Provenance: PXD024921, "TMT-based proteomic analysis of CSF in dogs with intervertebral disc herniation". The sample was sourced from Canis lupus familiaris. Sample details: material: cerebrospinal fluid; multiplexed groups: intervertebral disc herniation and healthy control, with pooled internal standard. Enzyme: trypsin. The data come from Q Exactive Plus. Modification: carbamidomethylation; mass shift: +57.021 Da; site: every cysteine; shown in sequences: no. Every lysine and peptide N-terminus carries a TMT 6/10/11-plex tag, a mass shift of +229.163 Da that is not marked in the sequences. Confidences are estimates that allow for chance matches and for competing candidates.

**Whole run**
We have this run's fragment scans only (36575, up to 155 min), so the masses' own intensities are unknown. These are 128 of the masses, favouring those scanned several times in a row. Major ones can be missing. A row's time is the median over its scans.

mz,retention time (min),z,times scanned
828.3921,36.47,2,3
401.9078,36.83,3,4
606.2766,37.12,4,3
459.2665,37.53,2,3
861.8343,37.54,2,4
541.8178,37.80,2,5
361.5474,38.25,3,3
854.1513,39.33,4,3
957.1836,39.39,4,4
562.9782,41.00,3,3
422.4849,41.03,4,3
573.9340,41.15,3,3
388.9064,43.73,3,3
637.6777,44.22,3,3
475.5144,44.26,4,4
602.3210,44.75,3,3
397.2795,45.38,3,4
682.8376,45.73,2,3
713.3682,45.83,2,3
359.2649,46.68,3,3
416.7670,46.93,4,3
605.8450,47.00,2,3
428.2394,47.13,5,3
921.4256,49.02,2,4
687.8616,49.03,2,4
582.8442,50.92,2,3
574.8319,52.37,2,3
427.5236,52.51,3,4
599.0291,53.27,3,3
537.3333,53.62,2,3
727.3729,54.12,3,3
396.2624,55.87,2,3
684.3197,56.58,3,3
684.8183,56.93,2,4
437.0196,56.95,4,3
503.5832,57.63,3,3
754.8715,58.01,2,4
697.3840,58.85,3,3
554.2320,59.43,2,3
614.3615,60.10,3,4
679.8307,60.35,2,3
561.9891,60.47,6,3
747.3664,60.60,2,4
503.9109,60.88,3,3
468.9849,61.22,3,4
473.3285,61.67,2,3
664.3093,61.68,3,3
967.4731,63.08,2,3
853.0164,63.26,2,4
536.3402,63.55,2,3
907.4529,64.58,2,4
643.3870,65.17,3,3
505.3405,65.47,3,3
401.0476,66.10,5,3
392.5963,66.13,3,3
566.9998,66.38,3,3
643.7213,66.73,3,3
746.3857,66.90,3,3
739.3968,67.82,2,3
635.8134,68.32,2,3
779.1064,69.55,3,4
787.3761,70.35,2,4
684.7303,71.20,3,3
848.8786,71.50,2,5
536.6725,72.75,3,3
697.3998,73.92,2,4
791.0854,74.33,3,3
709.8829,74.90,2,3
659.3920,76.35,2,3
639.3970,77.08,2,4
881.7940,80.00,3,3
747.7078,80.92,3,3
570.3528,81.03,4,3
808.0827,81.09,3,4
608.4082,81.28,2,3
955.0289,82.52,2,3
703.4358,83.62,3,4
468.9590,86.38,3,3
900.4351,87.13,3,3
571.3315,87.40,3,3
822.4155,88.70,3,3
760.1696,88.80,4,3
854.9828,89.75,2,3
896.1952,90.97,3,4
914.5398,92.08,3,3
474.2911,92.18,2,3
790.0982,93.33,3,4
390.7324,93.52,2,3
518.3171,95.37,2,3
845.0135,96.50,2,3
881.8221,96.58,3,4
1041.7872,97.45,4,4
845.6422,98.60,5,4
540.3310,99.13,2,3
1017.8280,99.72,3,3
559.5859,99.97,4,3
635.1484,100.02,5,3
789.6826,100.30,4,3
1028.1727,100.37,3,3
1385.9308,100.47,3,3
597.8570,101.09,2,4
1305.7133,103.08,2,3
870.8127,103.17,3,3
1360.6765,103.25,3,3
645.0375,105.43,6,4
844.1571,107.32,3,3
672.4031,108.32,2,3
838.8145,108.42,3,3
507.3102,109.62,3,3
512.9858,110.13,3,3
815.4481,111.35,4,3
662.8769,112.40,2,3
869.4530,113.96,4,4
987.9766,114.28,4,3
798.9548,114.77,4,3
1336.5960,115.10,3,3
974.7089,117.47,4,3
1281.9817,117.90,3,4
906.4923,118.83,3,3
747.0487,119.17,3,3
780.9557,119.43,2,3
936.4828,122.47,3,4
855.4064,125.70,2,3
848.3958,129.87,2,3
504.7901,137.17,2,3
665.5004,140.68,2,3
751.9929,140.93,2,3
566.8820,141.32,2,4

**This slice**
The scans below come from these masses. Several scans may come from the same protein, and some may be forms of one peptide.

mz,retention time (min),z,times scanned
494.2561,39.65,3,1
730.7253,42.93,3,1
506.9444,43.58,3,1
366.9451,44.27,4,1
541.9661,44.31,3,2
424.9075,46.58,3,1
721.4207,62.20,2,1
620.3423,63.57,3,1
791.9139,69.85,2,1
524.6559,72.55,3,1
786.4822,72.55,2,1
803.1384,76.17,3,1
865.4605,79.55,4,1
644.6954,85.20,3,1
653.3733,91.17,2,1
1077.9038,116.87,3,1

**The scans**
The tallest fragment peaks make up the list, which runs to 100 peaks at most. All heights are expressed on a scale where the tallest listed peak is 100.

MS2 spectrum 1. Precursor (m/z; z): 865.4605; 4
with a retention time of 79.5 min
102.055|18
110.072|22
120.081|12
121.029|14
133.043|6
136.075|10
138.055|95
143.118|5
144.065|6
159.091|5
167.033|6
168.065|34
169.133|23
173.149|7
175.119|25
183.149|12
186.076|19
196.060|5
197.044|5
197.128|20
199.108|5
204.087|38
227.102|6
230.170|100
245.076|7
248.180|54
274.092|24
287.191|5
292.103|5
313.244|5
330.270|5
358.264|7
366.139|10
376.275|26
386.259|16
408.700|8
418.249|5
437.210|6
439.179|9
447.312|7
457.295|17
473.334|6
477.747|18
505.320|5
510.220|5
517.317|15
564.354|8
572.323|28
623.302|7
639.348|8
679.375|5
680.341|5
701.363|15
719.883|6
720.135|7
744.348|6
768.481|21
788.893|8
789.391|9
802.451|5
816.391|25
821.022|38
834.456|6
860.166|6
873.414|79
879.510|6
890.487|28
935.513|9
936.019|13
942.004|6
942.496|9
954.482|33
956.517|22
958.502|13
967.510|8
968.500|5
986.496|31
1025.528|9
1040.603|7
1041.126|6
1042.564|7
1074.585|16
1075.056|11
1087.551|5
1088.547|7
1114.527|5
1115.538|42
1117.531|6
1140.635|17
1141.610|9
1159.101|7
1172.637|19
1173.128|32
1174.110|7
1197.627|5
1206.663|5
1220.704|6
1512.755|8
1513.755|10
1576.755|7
Peptide: GVADEDGLEPVVDKPPEDALPLEM[Oxidation]VGHR (90%)
From: Inter-alpha-trypsin inhibitor heavy chain H1 (ITIH1, A0A8I3Q1V1)
What each peak is:
102.06  Imm-E
110.07  Imm-H
175.12  y1
230.17  tag ion
287.19  b1
358.26  a2
386.26  b2
439.18  int PPED
457.30  b3
477.75  y8++
510.22  int PPEDA
572.32  b4
623.30  int PPEDAL
680.34  y6-CH4SO
701.36  b5
744.35  y6
768.48  int PVVDK
788.89  y14++
789.39  y14++ 13C
816.39  b6
873.41  b7
890.49  y8-CH4SO
942.00  b14++
954.48  y8
958.50  y15-H2O++
967.51  y15++
986.50  b8
1087.55  a9
1115.54  b9
1140.64  y19-CH4SO++
1172.64  y19++
1173.13  y19++ 13C
1576.76  y14

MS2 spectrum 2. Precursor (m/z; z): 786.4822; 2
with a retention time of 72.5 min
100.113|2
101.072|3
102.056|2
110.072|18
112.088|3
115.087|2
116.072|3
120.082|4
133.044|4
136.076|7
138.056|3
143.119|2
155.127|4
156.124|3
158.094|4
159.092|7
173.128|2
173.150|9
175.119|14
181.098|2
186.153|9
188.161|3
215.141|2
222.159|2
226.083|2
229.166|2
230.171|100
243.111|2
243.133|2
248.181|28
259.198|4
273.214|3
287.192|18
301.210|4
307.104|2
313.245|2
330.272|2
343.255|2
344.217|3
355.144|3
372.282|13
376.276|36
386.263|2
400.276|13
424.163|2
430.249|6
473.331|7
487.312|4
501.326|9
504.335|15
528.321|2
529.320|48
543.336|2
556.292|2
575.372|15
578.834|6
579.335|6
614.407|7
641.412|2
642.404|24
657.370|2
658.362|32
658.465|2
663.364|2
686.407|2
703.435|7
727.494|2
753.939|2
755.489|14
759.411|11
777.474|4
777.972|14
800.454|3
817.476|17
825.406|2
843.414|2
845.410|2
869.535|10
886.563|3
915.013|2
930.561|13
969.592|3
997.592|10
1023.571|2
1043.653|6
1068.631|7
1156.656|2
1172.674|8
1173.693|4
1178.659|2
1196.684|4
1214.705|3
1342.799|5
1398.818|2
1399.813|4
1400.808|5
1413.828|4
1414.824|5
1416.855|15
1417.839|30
Peptide: GIEILNQAQK (99%)
From: Inter-alpha-trypsin inhibitor heavy chain H1 (ITIH1, A0A8I3Q1V1)
What each peak is:
101.07  Imm-Q
102.06  Imm-E
215.14  int IE-CO
230.17  tag ion
243.11  int NQ
243.13  int IE
259.20  a1
287.19  b1
372.28  a2
376.28  y1
400.28  b2
487.31  y2-NH3
501.33  a3
504.34  y2
529.32  b3
575.37  y3
614.41  a4
642.40  b4
686.41  y4-NH3
703.44  y4
727.49  a5
755.49  b5
777.47  parent-H2O++
777.97  parent-NH3++
800.45  y5-NH3
817.48  y5
869.54  b6
930.56  y6
969.59  a7
997.59  b7
1043.65  y7
1068.63  b8
1172.67  y8
1196.68  b9

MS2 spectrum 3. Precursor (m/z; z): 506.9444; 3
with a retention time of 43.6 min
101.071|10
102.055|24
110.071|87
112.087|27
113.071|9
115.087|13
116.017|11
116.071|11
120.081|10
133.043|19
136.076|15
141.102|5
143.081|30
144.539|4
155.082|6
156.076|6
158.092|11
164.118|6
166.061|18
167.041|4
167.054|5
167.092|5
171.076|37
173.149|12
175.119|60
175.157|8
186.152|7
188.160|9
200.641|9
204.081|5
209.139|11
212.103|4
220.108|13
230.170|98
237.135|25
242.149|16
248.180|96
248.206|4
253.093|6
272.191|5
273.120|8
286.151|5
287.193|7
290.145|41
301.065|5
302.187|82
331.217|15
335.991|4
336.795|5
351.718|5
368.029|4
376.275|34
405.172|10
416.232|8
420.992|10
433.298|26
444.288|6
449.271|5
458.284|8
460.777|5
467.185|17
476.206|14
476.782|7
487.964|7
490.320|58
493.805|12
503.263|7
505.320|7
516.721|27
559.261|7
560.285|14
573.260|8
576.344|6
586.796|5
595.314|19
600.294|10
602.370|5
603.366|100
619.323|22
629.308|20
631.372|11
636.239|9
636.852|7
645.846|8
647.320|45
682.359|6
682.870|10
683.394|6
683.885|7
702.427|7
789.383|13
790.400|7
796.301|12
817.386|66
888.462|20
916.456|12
Peptide: GESGSP[Oxidation]GVP[Oxidation]GGK (75%)
From: Collagen type III alpha 1 chain (COL3A1, A0A8C0MYN9), if the peptide is right
What each peak is:
102.06  Imm-E
230.17  tag ion
287.19  b1
302.19  y4++
351.72  y5++
376.28  y1
416.23  b2
433.30  y2
490.32  y3
503.26  b3
560.29  b4
603.37  y4
619.32  a5
629.31  b5-H2O
647.32  b5
702.43  y5
817.39  b7
888.46  a8
916.46  b8

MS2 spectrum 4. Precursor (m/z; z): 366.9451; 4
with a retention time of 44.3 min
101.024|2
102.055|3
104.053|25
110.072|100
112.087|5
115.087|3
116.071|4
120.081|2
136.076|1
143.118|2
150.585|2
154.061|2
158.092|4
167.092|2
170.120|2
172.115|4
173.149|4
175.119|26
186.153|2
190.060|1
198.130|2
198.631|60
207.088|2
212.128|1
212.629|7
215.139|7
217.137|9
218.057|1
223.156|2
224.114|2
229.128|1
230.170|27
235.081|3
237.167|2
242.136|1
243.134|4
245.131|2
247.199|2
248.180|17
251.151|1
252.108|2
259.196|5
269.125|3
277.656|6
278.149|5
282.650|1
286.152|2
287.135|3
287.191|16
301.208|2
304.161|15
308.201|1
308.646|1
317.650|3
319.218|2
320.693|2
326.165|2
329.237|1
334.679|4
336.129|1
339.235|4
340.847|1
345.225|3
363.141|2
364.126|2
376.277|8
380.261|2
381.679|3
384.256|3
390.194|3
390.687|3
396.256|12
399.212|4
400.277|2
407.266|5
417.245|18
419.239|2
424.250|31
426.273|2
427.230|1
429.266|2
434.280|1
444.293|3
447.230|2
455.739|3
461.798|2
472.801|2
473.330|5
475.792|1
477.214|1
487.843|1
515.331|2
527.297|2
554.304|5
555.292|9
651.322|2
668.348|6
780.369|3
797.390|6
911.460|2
Peptide: GHMLENHIER (99%)
From: Inter-alpha-trypsin inhibitor heavy chain H1 (ITIH1, A0A8I3Q1V1)
What each peak is:
102.06  Imm-E
104.05  Imm-M
110.07  Imm-H
112.09  Imm-R-NH3
158.09  y1-NH3
175.12  y1
212.63  b2++
215.14  int LE-CO
217.14  int ML-CO
223.16  int HI-CO
224.11  int NH-CO
230.17  tag ion
243.13  int LE
245.13  int ML
251.15  int HI
252.11  int NH
259.20  a1
277.66  y4++
278.15  b3++
286.15  y2-H2O
287.14  y2-NH3
287.19  b1
304.16  y2
326.17  y5-NH3++
334.68  y5++
390.19  y6-H2O++
390.69  y6-NH3++
396.26  a2
399.21  b5++
417.25  y3
424.25  b2
447.23  b6-H2O++
455.74  y7++
527.30  a3
554.30  y4
555.29  b3
651.32  y5-NH3
668.35  y5
780.37  y6-NH3
797.39  y6
911.46  b6

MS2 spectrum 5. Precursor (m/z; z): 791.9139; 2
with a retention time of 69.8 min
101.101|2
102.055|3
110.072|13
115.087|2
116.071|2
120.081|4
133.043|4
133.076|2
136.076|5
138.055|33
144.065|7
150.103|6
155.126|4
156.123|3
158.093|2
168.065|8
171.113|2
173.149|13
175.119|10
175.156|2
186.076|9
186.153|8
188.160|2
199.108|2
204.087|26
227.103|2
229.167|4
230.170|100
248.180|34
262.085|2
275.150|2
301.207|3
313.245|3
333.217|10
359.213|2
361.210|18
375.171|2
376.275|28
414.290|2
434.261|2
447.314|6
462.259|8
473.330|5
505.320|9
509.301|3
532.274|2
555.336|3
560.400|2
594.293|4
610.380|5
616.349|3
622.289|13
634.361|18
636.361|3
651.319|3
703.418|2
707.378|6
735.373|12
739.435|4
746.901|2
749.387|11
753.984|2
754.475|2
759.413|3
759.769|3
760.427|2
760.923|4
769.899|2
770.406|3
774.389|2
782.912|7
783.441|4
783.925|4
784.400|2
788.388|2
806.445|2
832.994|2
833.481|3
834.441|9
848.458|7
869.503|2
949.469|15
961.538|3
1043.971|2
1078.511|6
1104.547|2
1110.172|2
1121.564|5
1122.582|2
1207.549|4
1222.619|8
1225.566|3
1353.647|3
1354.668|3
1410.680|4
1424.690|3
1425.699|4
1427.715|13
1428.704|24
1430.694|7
Peptide: MTCLVDEEK (99%)
From: Inter-alpha-trypsin inhibitor heavy chain H1 (ITIH1, A0A8I3Q1V1)
What each peak is:
102.06  Imm-E
133.04  Imm-C(cam)
230.17  tag ion
333.22  a1
361.21  b1
375.17  int TCL
376.28  y1
434.26  a2
462.26  b2
505.32  y2
594.29  a3
616.35  y3-H2O
622.29  b3
634.36  y3
707.38  a4
735.37  b4
749.39  y4
782.91  parent-H2O++
806.45  a5
834.44  b5
848.46  y5
949.47  b6
961.54  y6
1078.51  b7
1104.55  y7-NH3
1121.56  y7
1207.55  b8
1222.62  y8

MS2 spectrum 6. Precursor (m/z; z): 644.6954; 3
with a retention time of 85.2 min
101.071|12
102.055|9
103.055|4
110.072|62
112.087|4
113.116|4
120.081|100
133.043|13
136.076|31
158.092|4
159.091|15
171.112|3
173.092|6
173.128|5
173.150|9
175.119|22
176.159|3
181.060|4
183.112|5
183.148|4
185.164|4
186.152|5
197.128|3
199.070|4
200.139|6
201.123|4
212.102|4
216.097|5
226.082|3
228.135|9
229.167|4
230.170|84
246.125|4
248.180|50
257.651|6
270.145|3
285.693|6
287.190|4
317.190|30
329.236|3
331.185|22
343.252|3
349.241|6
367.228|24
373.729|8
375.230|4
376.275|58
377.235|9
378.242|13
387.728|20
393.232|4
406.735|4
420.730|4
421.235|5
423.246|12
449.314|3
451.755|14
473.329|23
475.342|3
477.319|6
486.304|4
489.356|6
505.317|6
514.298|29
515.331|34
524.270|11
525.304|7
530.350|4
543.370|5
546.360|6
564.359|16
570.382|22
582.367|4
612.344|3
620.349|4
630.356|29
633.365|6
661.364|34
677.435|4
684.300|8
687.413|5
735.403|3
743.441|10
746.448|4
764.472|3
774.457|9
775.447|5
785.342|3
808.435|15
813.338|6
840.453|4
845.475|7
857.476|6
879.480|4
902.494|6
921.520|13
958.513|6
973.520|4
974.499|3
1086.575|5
Peptide: HFFLAGATNLN[Deamidated]GGLLR via the M+1 peak (90%)
From: Inter-alpha-trypsin inhibitor heavy chain H1 (ITIH1, A0A8I3Q1V1)
What each peak is:
110.07  Imm-H
112.09  Imm-R-NH3
120.08  Imm-F
158.09  y1-NH3
171.11  int GL
173.09  int AT
175.12  y1
200.14  int NL-CO
216.10  int TN
228.14  int NL
230.17  tag ion
257.65  b2++
331.19  b3++
367.23  b1
387.73  b4++
420.73  y8-NH3++
421.24  y8-NH3++ 13C
423.25  b5++
451.76  b6++
486.30  a2
514.30  b2
515.33  y5
630.36  y6
633.37  a3
661.36  b3
743.44  y7
746.45  a4
774.46  b4
840.45  y8-NH3
845.48  b5
857.48  y8
902.49  b6
958.51  y9
1086.58  y11

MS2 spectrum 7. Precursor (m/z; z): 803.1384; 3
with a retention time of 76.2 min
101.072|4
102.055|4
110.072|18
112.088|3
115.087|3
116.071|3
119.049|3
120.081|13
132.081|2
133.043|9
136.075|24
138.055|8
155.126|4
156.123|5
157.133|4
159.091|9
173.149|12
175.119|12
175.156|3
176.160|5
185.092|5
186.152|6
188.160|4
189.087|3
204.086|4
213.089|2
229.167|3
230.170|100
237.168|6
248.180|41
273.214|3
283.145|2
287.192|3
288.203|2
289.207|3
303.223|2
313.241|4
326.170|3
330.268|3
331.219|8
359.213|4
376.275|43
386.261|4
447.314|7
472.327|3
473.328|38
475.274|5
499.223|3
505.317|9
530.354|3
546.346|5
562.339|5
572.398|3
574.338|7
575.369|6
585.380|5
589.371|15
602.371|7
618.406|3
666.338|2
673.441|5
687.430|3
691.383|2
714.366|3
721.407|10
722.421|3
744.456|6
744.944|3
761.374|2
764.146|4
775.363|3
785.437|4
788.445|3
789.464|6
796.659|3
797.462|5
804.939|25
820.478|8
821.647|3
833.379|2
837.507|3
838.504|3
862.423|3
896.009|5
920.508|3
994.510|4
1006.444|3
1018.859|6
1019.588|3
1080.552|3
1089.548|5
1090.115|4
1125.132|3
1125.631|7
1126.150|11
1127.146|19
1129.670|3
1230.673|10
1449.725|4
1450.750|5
Peptide: TSGVFVKPVNMGNLEK (99%)
From: Exostosin-like 2 (EXTL2, A0A8C0PZY2)
What each peak is:
102.06  Imm-E
120.08  Imm-F
230.17  tag ion
303.22  a1
331.22  b1
376.28  y1
475.27  b3
505.32  y2
546.35  a4
574.34  b4
589.37  b7++
618.41  y3
687.43  b9++
721.41  b5
744.46  b10++
789.46  y5
797.46  parent-NH3+++
820.48  b6
920.51  y6
1230.67  y9

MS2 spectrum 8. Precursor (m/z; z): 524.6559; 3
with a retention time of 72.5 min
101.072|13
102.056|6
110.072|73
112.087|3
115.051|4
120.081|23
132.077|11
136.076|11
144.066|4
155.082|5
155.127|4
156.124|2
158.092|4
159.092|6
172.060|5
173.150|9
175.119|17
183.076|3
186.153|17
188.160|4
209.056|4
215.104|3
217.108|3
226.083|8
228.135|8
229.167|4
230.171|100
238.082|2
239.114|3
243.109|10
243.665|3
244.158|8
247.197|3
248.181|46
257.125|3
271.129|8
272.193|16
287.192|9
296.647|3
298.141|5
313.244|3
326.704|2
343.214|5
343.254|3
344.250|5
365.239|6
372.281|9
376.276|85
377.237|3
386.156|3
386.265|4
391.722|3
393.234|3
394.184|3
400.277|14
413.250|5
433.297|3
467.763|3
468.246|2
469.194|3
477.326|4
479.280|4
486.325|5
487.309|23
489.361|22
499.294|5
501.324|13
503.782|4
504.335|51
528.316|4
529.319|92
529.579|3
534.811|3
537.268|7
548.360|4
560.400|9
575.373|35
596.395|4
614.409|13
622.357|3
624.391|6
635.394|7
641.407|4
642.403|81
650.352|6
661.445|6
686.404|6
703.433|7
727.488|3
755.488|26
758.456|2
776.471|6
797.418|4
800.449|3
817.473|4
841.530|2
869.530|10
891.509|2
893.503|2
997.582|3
The same neutral mass as scan 2, at another charge and at about the same time. Recurring here: scan 2's b5, b6, b7, y1, y2, y3, y4 and y5.
Peptide: GIEILNQAQK (99%)
From: Inter-alpha-trypsin inhibitor heavy chain H1 (ITIH1, A0A8I3Q1V1)
What each peak is:
101.07  Imm-Q
102.06  Imm-E
228.14  int LN
230.17  tag ion
243.11  int NQ
244.16  y2-NH3++
287.19  b1
372.28  a2
376.28  y1
400.28  b2
486.33  y2-H2O
487.31  y2-NH3
501.32  a3
504.34  y2
529.32  b3
575.37  y3
614.41  a4
624.39  b4-H2O
642.40  b4
686.40  y4-NH3
703.43  y4
727.49  a5
755.49  b5
800.45  y5-NH3
817.47  y5
869.53  b6
997.58  b7

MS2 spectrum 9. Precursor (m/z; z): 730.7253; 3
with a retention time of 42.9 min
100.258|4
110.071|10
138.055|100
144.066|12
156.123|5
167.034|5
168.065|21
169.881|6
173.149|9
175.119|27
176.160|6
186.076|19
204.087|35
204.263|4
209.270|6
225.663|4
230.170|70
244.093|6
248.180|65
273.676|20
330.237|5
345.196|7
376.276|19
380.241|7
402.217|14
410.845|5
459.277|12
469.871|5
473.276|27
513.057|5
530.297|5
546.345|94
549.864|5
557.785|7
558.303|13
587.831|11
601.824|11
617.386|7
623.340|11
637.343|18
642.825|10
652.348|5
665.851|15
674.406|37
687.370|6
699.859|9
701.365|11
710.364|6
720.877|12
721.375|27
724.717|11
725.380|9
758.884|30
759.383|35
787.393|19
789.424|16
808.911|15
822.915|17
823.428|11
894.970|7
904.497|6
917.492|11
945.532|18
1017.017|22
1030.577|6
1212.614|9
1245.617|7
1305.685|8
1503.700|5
Peptide: GDKGEP[Oxidation]GSAGADGAP[Oxidation]GK (75%)
From: Collagen type III alpha 1 chain (COL3A1, A0A8C0MYN9), if the peptide is right
What each peak is:
230.17  tag ion
244.09  int GAD
273.68  y3++
376.28  y1
380.24  b3++
402.22  b2
473.28  b5++
546.35  y3
557.79  y11-H2O++
558.30  b7++
601.82  b8++
617.39  y4
637.34  b9++
665.85  b10++
674.41  y5
701.37  b11++
724.72  parent-H2O+++
758.88  b12++
759.38  b12++ 13C
787.39  b13++
789.42  y6
822.92  b14++
894.97  y15++
917.49  y8
945.53  b5
1245.62  y12

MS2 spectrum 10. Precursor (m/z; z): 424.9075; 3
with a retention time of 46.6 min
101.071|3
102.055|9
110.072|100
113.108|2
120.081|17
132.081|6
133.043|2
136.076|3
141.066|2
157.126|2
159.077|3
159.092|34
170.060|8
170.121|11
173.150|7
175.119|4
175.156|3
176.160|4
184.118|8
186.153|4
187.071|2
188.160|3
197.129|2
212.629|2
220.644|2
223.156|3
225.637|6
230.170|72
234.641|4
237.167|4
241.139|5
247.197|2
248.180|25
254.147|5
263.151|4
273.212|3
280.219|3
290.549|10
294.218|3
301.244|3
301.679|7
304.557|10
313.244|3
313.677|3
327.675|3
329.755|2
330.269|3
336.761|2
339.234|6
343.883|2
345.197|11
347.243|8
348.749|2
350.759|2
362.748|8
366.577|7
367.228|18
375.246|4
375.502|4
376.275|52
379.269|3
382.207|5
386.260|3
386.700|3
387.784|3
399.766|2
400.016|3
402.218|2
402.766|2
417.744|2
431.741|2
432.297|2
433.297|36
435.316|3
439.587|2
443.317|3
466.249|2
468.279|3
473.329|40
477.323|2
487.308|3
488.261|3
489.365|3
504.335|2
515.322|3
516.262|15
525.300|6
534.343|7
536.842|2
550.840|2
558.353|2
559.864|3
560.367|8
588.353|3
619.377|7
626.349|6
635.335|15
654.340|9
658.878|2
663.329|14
Peptide: HTGEWGK (98%)
From: Collagen type III alpha 1 chain (COL3A1, A0A8C0MYN9)
What each peak is:
102.06  Imm-E
110.07  Imm-H
159.09  Imm-W
184.12  b1++
225.64  b2-H2O++
230.17  tag ion
234.64  b2++
254.15  b3-H2O++
263.15  b3++
301.68  y3-NH3++
327.68  b4++
339.23  a1
367.23  b1
376.28  y1
433.30  y2
468.28  b2
525.30  b3
619.38  y3
626.35  a4
654.34  b4

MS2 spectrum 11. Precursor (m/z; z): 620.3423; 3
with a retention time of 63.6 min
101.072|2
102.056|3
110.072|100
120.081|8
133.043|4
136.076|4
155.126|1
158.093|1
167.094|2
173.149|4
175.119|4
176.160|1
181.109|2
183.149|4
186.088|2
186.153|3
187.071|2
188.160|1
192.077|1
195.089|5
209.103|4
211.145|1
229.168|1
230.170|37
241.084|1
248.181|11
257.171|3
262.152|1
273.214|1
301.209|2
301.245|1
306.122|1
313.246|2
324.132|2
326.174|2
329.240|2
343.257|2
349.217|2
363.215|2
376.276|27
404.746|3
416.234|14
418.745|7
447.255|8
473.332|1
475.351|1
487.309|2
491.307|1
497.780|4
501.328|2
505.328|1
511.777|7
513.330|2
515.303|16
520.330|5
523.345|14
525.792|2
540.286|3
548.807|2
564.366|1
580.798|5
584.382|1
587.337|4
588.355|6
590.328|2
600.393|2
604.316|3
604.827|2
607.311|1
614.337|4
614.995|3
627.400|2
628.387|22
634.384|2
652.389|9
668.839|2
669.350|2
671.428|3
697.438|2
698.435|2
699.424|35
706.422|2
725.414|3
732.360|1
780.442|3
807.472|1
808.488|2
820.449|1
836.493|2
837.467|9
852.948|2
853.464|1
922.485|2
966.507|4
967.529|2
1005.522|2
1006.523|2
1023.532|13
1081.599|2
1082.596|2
Peptide: ADVLAHGEGQEFK (99%)
From: Inter-alpha-trypsin inhibitor heavy chain H1 (ITIH1, A0A8I3Q1V1)
What each peak is:
101.07  Imm-Q
102.06  Imm-E
110.07  Imm-H
120.08  Imm-F
158.09  int GQ-CO
167.09  int HG-CO
181.11  int AH-CO
186.09  int GQ
187.07  int GE
195.09  int HG
209.10  int AH
230.17  tag ion
273.21  a1
301.21  b1
306.12  int HGE-H2O
324.13  int HGE
376.28  y1
416.23  b2
418.75  b6++
447.26  b7++
487.31  a3
511.78  b8++
515.30  b3
523.35  y2
540.29  b9++
580.80  y8++
600.39  a4
604.32  b10++
607.31  y9-H2O++
614.34  parent-H2O+++
628.39  b4
652.39  y3
668.84  b11++
671.43  a5
699.42  b5
780.44  y4
837.47  y5
966.51  y6
1005.52  y7-H2O
1023.53  y7
Likely also present: VTASHPLDTWGSK [z=3] - y3 520.33, b4 588.36, b5 725.41, y6 922.49

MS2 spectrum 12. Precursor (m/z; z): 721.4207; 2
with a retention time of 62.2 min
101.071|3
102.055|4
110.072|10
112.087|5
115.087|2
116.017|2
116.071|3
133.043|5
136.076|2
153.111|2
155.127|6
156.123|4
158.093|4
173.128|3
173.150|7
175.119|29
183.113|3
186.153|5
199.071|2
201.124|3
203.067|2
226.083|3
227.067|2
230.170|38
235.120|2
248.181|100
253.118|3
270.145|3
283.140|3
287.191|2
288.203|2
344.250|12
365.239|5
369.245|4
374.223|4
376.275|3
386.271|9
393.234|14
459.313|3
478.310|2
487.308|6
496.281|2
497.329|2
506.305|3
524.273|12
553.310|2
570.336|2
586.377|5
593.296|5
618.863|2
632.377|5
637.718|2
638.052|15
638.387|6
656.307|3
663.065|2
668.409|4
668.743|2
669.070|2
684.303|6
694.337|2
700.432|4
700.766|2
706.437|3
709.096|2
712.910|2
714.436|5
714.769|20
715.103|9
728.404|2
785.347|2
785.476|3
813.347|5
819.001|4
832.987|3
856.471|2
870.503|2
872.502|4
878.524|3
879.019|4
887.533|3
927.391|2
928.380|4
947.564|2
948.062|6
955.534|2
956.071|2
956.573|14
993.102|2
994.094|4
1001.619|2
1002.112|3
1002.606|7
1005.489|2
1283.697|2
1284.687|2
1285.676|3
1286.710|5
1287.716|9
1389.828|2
Peptide: GSLVQASPANLR (90%)
From: Inter-alpha-trypsin inhibitor heavy chain H1 (ITIH1, A0A8I3Q1V1)
What each peak is:
101.07  Imm-Q
112.09  Imm-R-NH3
158.09  y1-NH3
175.12  y1
230.17  tag ion
287.19  b1
288.20  y2
374.22  b2
459.31  a3
487.31  b3
553.31  y5-NH3
570.34  y5
586.38  b4
712.91  parent-NH3++
714.44  b5
728.40  y7
785.48  b6
856.47  y8
872.50  b7
955.53  y9

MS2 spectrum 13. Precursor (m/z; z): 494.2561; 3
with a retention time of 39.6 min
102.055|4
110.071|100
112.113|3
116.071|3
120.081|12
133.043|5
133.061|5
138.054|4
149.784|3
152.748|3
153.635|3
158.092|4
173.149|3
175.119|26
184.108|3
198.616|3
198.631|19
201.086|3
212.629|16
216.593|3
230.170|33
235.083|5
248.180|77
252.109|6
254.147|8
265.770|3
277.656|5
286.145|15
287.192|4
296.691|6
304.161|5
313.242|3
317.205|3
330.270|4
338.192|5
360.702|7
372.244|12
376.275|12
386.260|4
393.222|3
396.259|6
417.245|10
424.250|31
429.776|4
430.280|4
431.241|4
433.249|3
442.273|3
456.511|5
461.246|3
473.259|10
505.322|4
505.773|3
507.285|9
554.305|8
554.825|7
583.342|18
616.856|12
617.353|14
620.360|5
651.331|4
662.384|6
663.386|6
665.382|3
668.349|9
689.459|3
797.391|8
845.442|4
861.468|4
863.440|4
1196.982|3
Relative to scan 4, the neutral mass is about 16.00 Da heavier. Recurring here: scan 4's b2++, y1, y2, y3, y4, y4++, y5 and y6. Moved by the same mass, divided by the ion's charge: that scan's b3++ to 286.15.
Peptide: GHM[Oxidation]LENHIER (99%)
From: Inter-alpha-trypsin inhibitor heavy chain H1 (ITIH1, A0A8I3Q1V1)
What each peak is:
102.06  Imm-E
110.07  Imm-H
158.09  y1-NH3
175.12  y1
212.63  b2++
230.17  tag ion
277.66  y4++
286.15  b3++
287.19  b1
304.16  y2
396.26  a2
417.25  y3
424.25  b2
507.29  b3-CH4SO
554.31  y4
668.35  y5
797.39  y6

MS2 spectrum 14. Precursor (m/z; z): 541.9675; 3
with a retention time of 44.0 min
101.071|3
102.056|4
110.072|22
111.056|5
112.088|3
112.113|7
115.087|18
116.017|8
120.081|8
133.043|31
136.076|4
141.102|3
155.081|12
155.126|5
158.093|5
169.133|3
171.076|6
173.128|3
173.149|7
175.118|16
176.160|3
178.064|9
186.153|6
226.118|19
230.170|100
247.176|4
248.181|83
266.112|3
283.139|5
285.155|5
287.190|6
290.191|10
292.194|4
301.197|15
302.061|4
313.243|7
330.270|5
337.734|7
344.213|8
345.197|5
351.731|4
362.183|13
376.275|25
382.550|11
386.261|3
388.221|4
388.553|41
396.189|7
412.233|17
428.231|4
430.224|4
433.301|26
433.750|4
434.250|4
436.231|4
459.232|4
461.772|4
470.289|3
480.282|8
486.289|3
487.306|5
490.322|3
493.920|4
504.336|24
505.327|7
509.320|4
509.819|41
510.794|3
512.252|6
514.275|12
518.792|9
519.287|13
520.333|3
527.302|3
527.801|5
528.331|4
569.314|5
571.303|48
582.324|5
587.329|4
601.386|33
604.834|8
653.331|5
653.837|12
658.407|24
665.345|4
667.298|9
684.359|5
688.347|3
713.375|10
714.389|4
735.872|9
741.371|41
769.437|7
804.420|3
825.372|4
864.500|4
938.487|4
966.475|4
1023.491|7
Peptide: GGP[Oxidation]GGP[Oxidation]GPQGPAGK (75%)
From: Collagen type III alpha 1 chain (COL3A1, A0A8C0MYN9), if the peptide is right
What each peak is:
101.07  Imm-Q
226.12  int GPA
230.17  tag ion
283.14  int GPQ
287.19  b1
301.20  y4++
344.21  b2
376.28  y1
396.19  int P[Oxidation]GPQ
433.30  y2
433.75  y7-NH3++
434.25  y7-NH3++ 13C
486.29  a4
487.31  y3-NH3
504.34  y3
514.28  b4
518.79  y9-NH3++
527.30  y9++
571.30  b5
601.39  y4
658.41  y5
684.36  b6
713.38  a7
741.37  b7
769.44  y6-NH3
938.49  a9
966.48  b9
1023.49  b10

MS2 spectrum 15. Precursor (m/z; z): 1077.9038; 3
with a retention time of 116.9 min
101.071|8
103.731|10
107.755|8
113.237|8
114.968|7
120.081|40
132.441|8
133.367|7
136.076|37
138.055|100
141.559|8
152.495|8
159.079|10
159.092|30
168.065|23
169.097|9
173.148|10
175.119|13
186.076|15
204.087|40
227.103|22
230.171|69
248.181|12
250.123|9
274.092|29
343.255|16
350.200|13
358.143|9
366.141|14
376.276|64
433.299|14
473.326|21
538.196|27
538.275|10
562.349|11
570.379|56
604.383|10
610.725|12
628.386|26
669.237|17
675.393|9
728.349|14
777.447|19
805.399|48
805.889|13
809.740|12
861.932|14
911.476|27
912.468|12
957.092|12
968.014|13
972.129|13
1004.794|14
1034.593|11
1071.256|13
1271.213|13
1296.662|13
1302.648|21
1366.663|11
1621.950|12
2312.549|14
Peptide: ILGDMRPGDYFDLVLFGSEVQSWK via the M+1 peak (90%)
From: Inter-alpha-trypsin inhibitor heavy chain H1 (ITIH1, A0A8I3Q1V1)
What each peak is:
101.07  Imm-Q
120.08  Imm-F
136.08  Imm-Y
159.09  Imm-W
230.17  tag ion
343.26  b1
376.28  y1
562.35  y2
628.39  b4
777.45  y4
805.40  b12++
861.93  b13++
911.48  b14++
968.01  b15++
1296.66  y9

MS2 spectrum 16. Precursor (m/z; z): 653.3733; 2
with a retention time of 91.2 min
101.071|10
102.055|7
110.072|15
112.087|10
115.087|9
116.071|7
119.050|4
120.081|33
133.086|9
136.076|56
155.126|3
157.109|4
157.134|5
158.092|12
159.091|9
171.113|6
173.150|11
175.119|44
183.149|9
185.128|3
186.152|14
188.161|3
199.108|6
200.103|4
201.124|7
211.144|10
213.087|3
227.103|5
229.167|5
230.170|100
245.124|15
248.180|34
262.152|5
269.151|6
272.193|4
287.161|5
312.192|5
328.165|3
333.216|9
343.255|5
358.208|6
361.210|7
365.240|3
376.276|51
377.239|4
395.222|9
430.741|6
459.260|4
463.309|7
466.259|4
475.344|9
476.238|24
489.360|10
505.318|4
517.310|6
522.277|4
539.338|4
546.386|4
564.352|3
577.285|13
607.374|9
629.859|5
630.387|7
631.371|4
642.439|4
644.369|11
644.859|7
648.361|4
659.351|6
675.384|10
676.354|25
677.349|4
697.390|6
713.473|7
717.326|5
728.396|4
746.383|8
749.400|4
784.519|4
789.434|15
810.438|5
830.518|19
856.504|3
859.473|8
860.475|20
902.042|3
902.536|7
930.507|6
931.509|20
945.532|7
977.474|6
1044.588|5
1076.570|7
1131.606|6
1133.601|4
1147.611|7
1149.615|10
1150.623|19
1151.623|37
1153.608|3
Peptide: MDTVIAALSR (99%)
From: Corticosteroid-binding globulin (SERPINA6, A0A8C0MW95)
What each peak is:
112.09  Imm-R-NH3
157.11  y1-H2O
158.09  y1-NH3
175.12  y1
230.17  tag ion
245.12  y2-NH3
262.15  y2
333.22  a1
358.21  y3-NH3
361.21  b1
365.24  y7++
476.24  b2
517.31  y5
577.29  b3
630.39  y6
644.37  parent-H2O++
644.86  parent-NH3++
648.36  a4
676.35  b4
789.43  b5
830.52  y8
860.48  b6
931.51  b7
945.53  y9
1044.59  b8
1131.61  b9

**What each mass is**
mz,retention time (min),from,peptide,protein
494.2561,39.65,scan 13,GHM[Oxidation]LENHIER,ITIH1
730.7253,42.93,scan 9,GDKGEP[Oxidation]GSAGADGAP[Oxidation]GK (uncertain),"COL3A1, if the peptide is right"
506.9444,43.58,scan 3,GESGSP[Oxidation]GVP[Oxidation]GGK (uncertain),"COL3A1, if the peptide is right"
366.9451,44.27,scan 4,GHMLENHIER,ITIH1
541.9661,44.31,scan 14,GGP[Oxidation]GGP[Oxidation]GPQGPAGK (uncertain),"COL3A1, if the peptide is right"
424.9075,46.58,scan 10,HTGEWGK,COL3A1
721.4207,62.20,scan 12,GSLVQASPANLR,ITIH1
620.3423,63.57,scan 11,ADVLAHGEGQEFK,ITIH1
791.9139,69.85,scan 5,MTCLVDEEK,ITIH1
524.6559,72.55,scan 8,GIEILNQAQK,ITIH1
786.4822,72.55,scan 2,GIEILNQAQK,ITIH1
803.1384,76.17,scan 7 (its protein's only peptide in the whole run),TSGVFVKPVNMGNLEK,EXTL2 (rests on one peptide)
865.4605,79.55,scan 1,GVADEDGLEPVVDKPPEDALPLEM[Oxidation]VGHR,ITIH1
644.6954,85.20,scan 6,HFFLAGATNLN[Deamidated]GGLLR via the M+1 peak,ITIH1
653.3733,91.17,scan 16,MDTVIAALSR,SERPINA6
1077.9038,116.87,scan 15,ILGDMRPGDYFDLVLFGSEVQSWK via the M+1 peak,ITIH1

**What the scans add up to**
- Scans 1, 2, 4, 5, 6, 8, 11, 12, 13 and 15: 8 peptides of Inter-alpha-trypsin inhibitor heavy chain H1 (ITIH1, A0A8I3Q1V1). These scans cover residues 317-352, 360-385, 524-545, 554-563 and 612-639 of its 910 residues.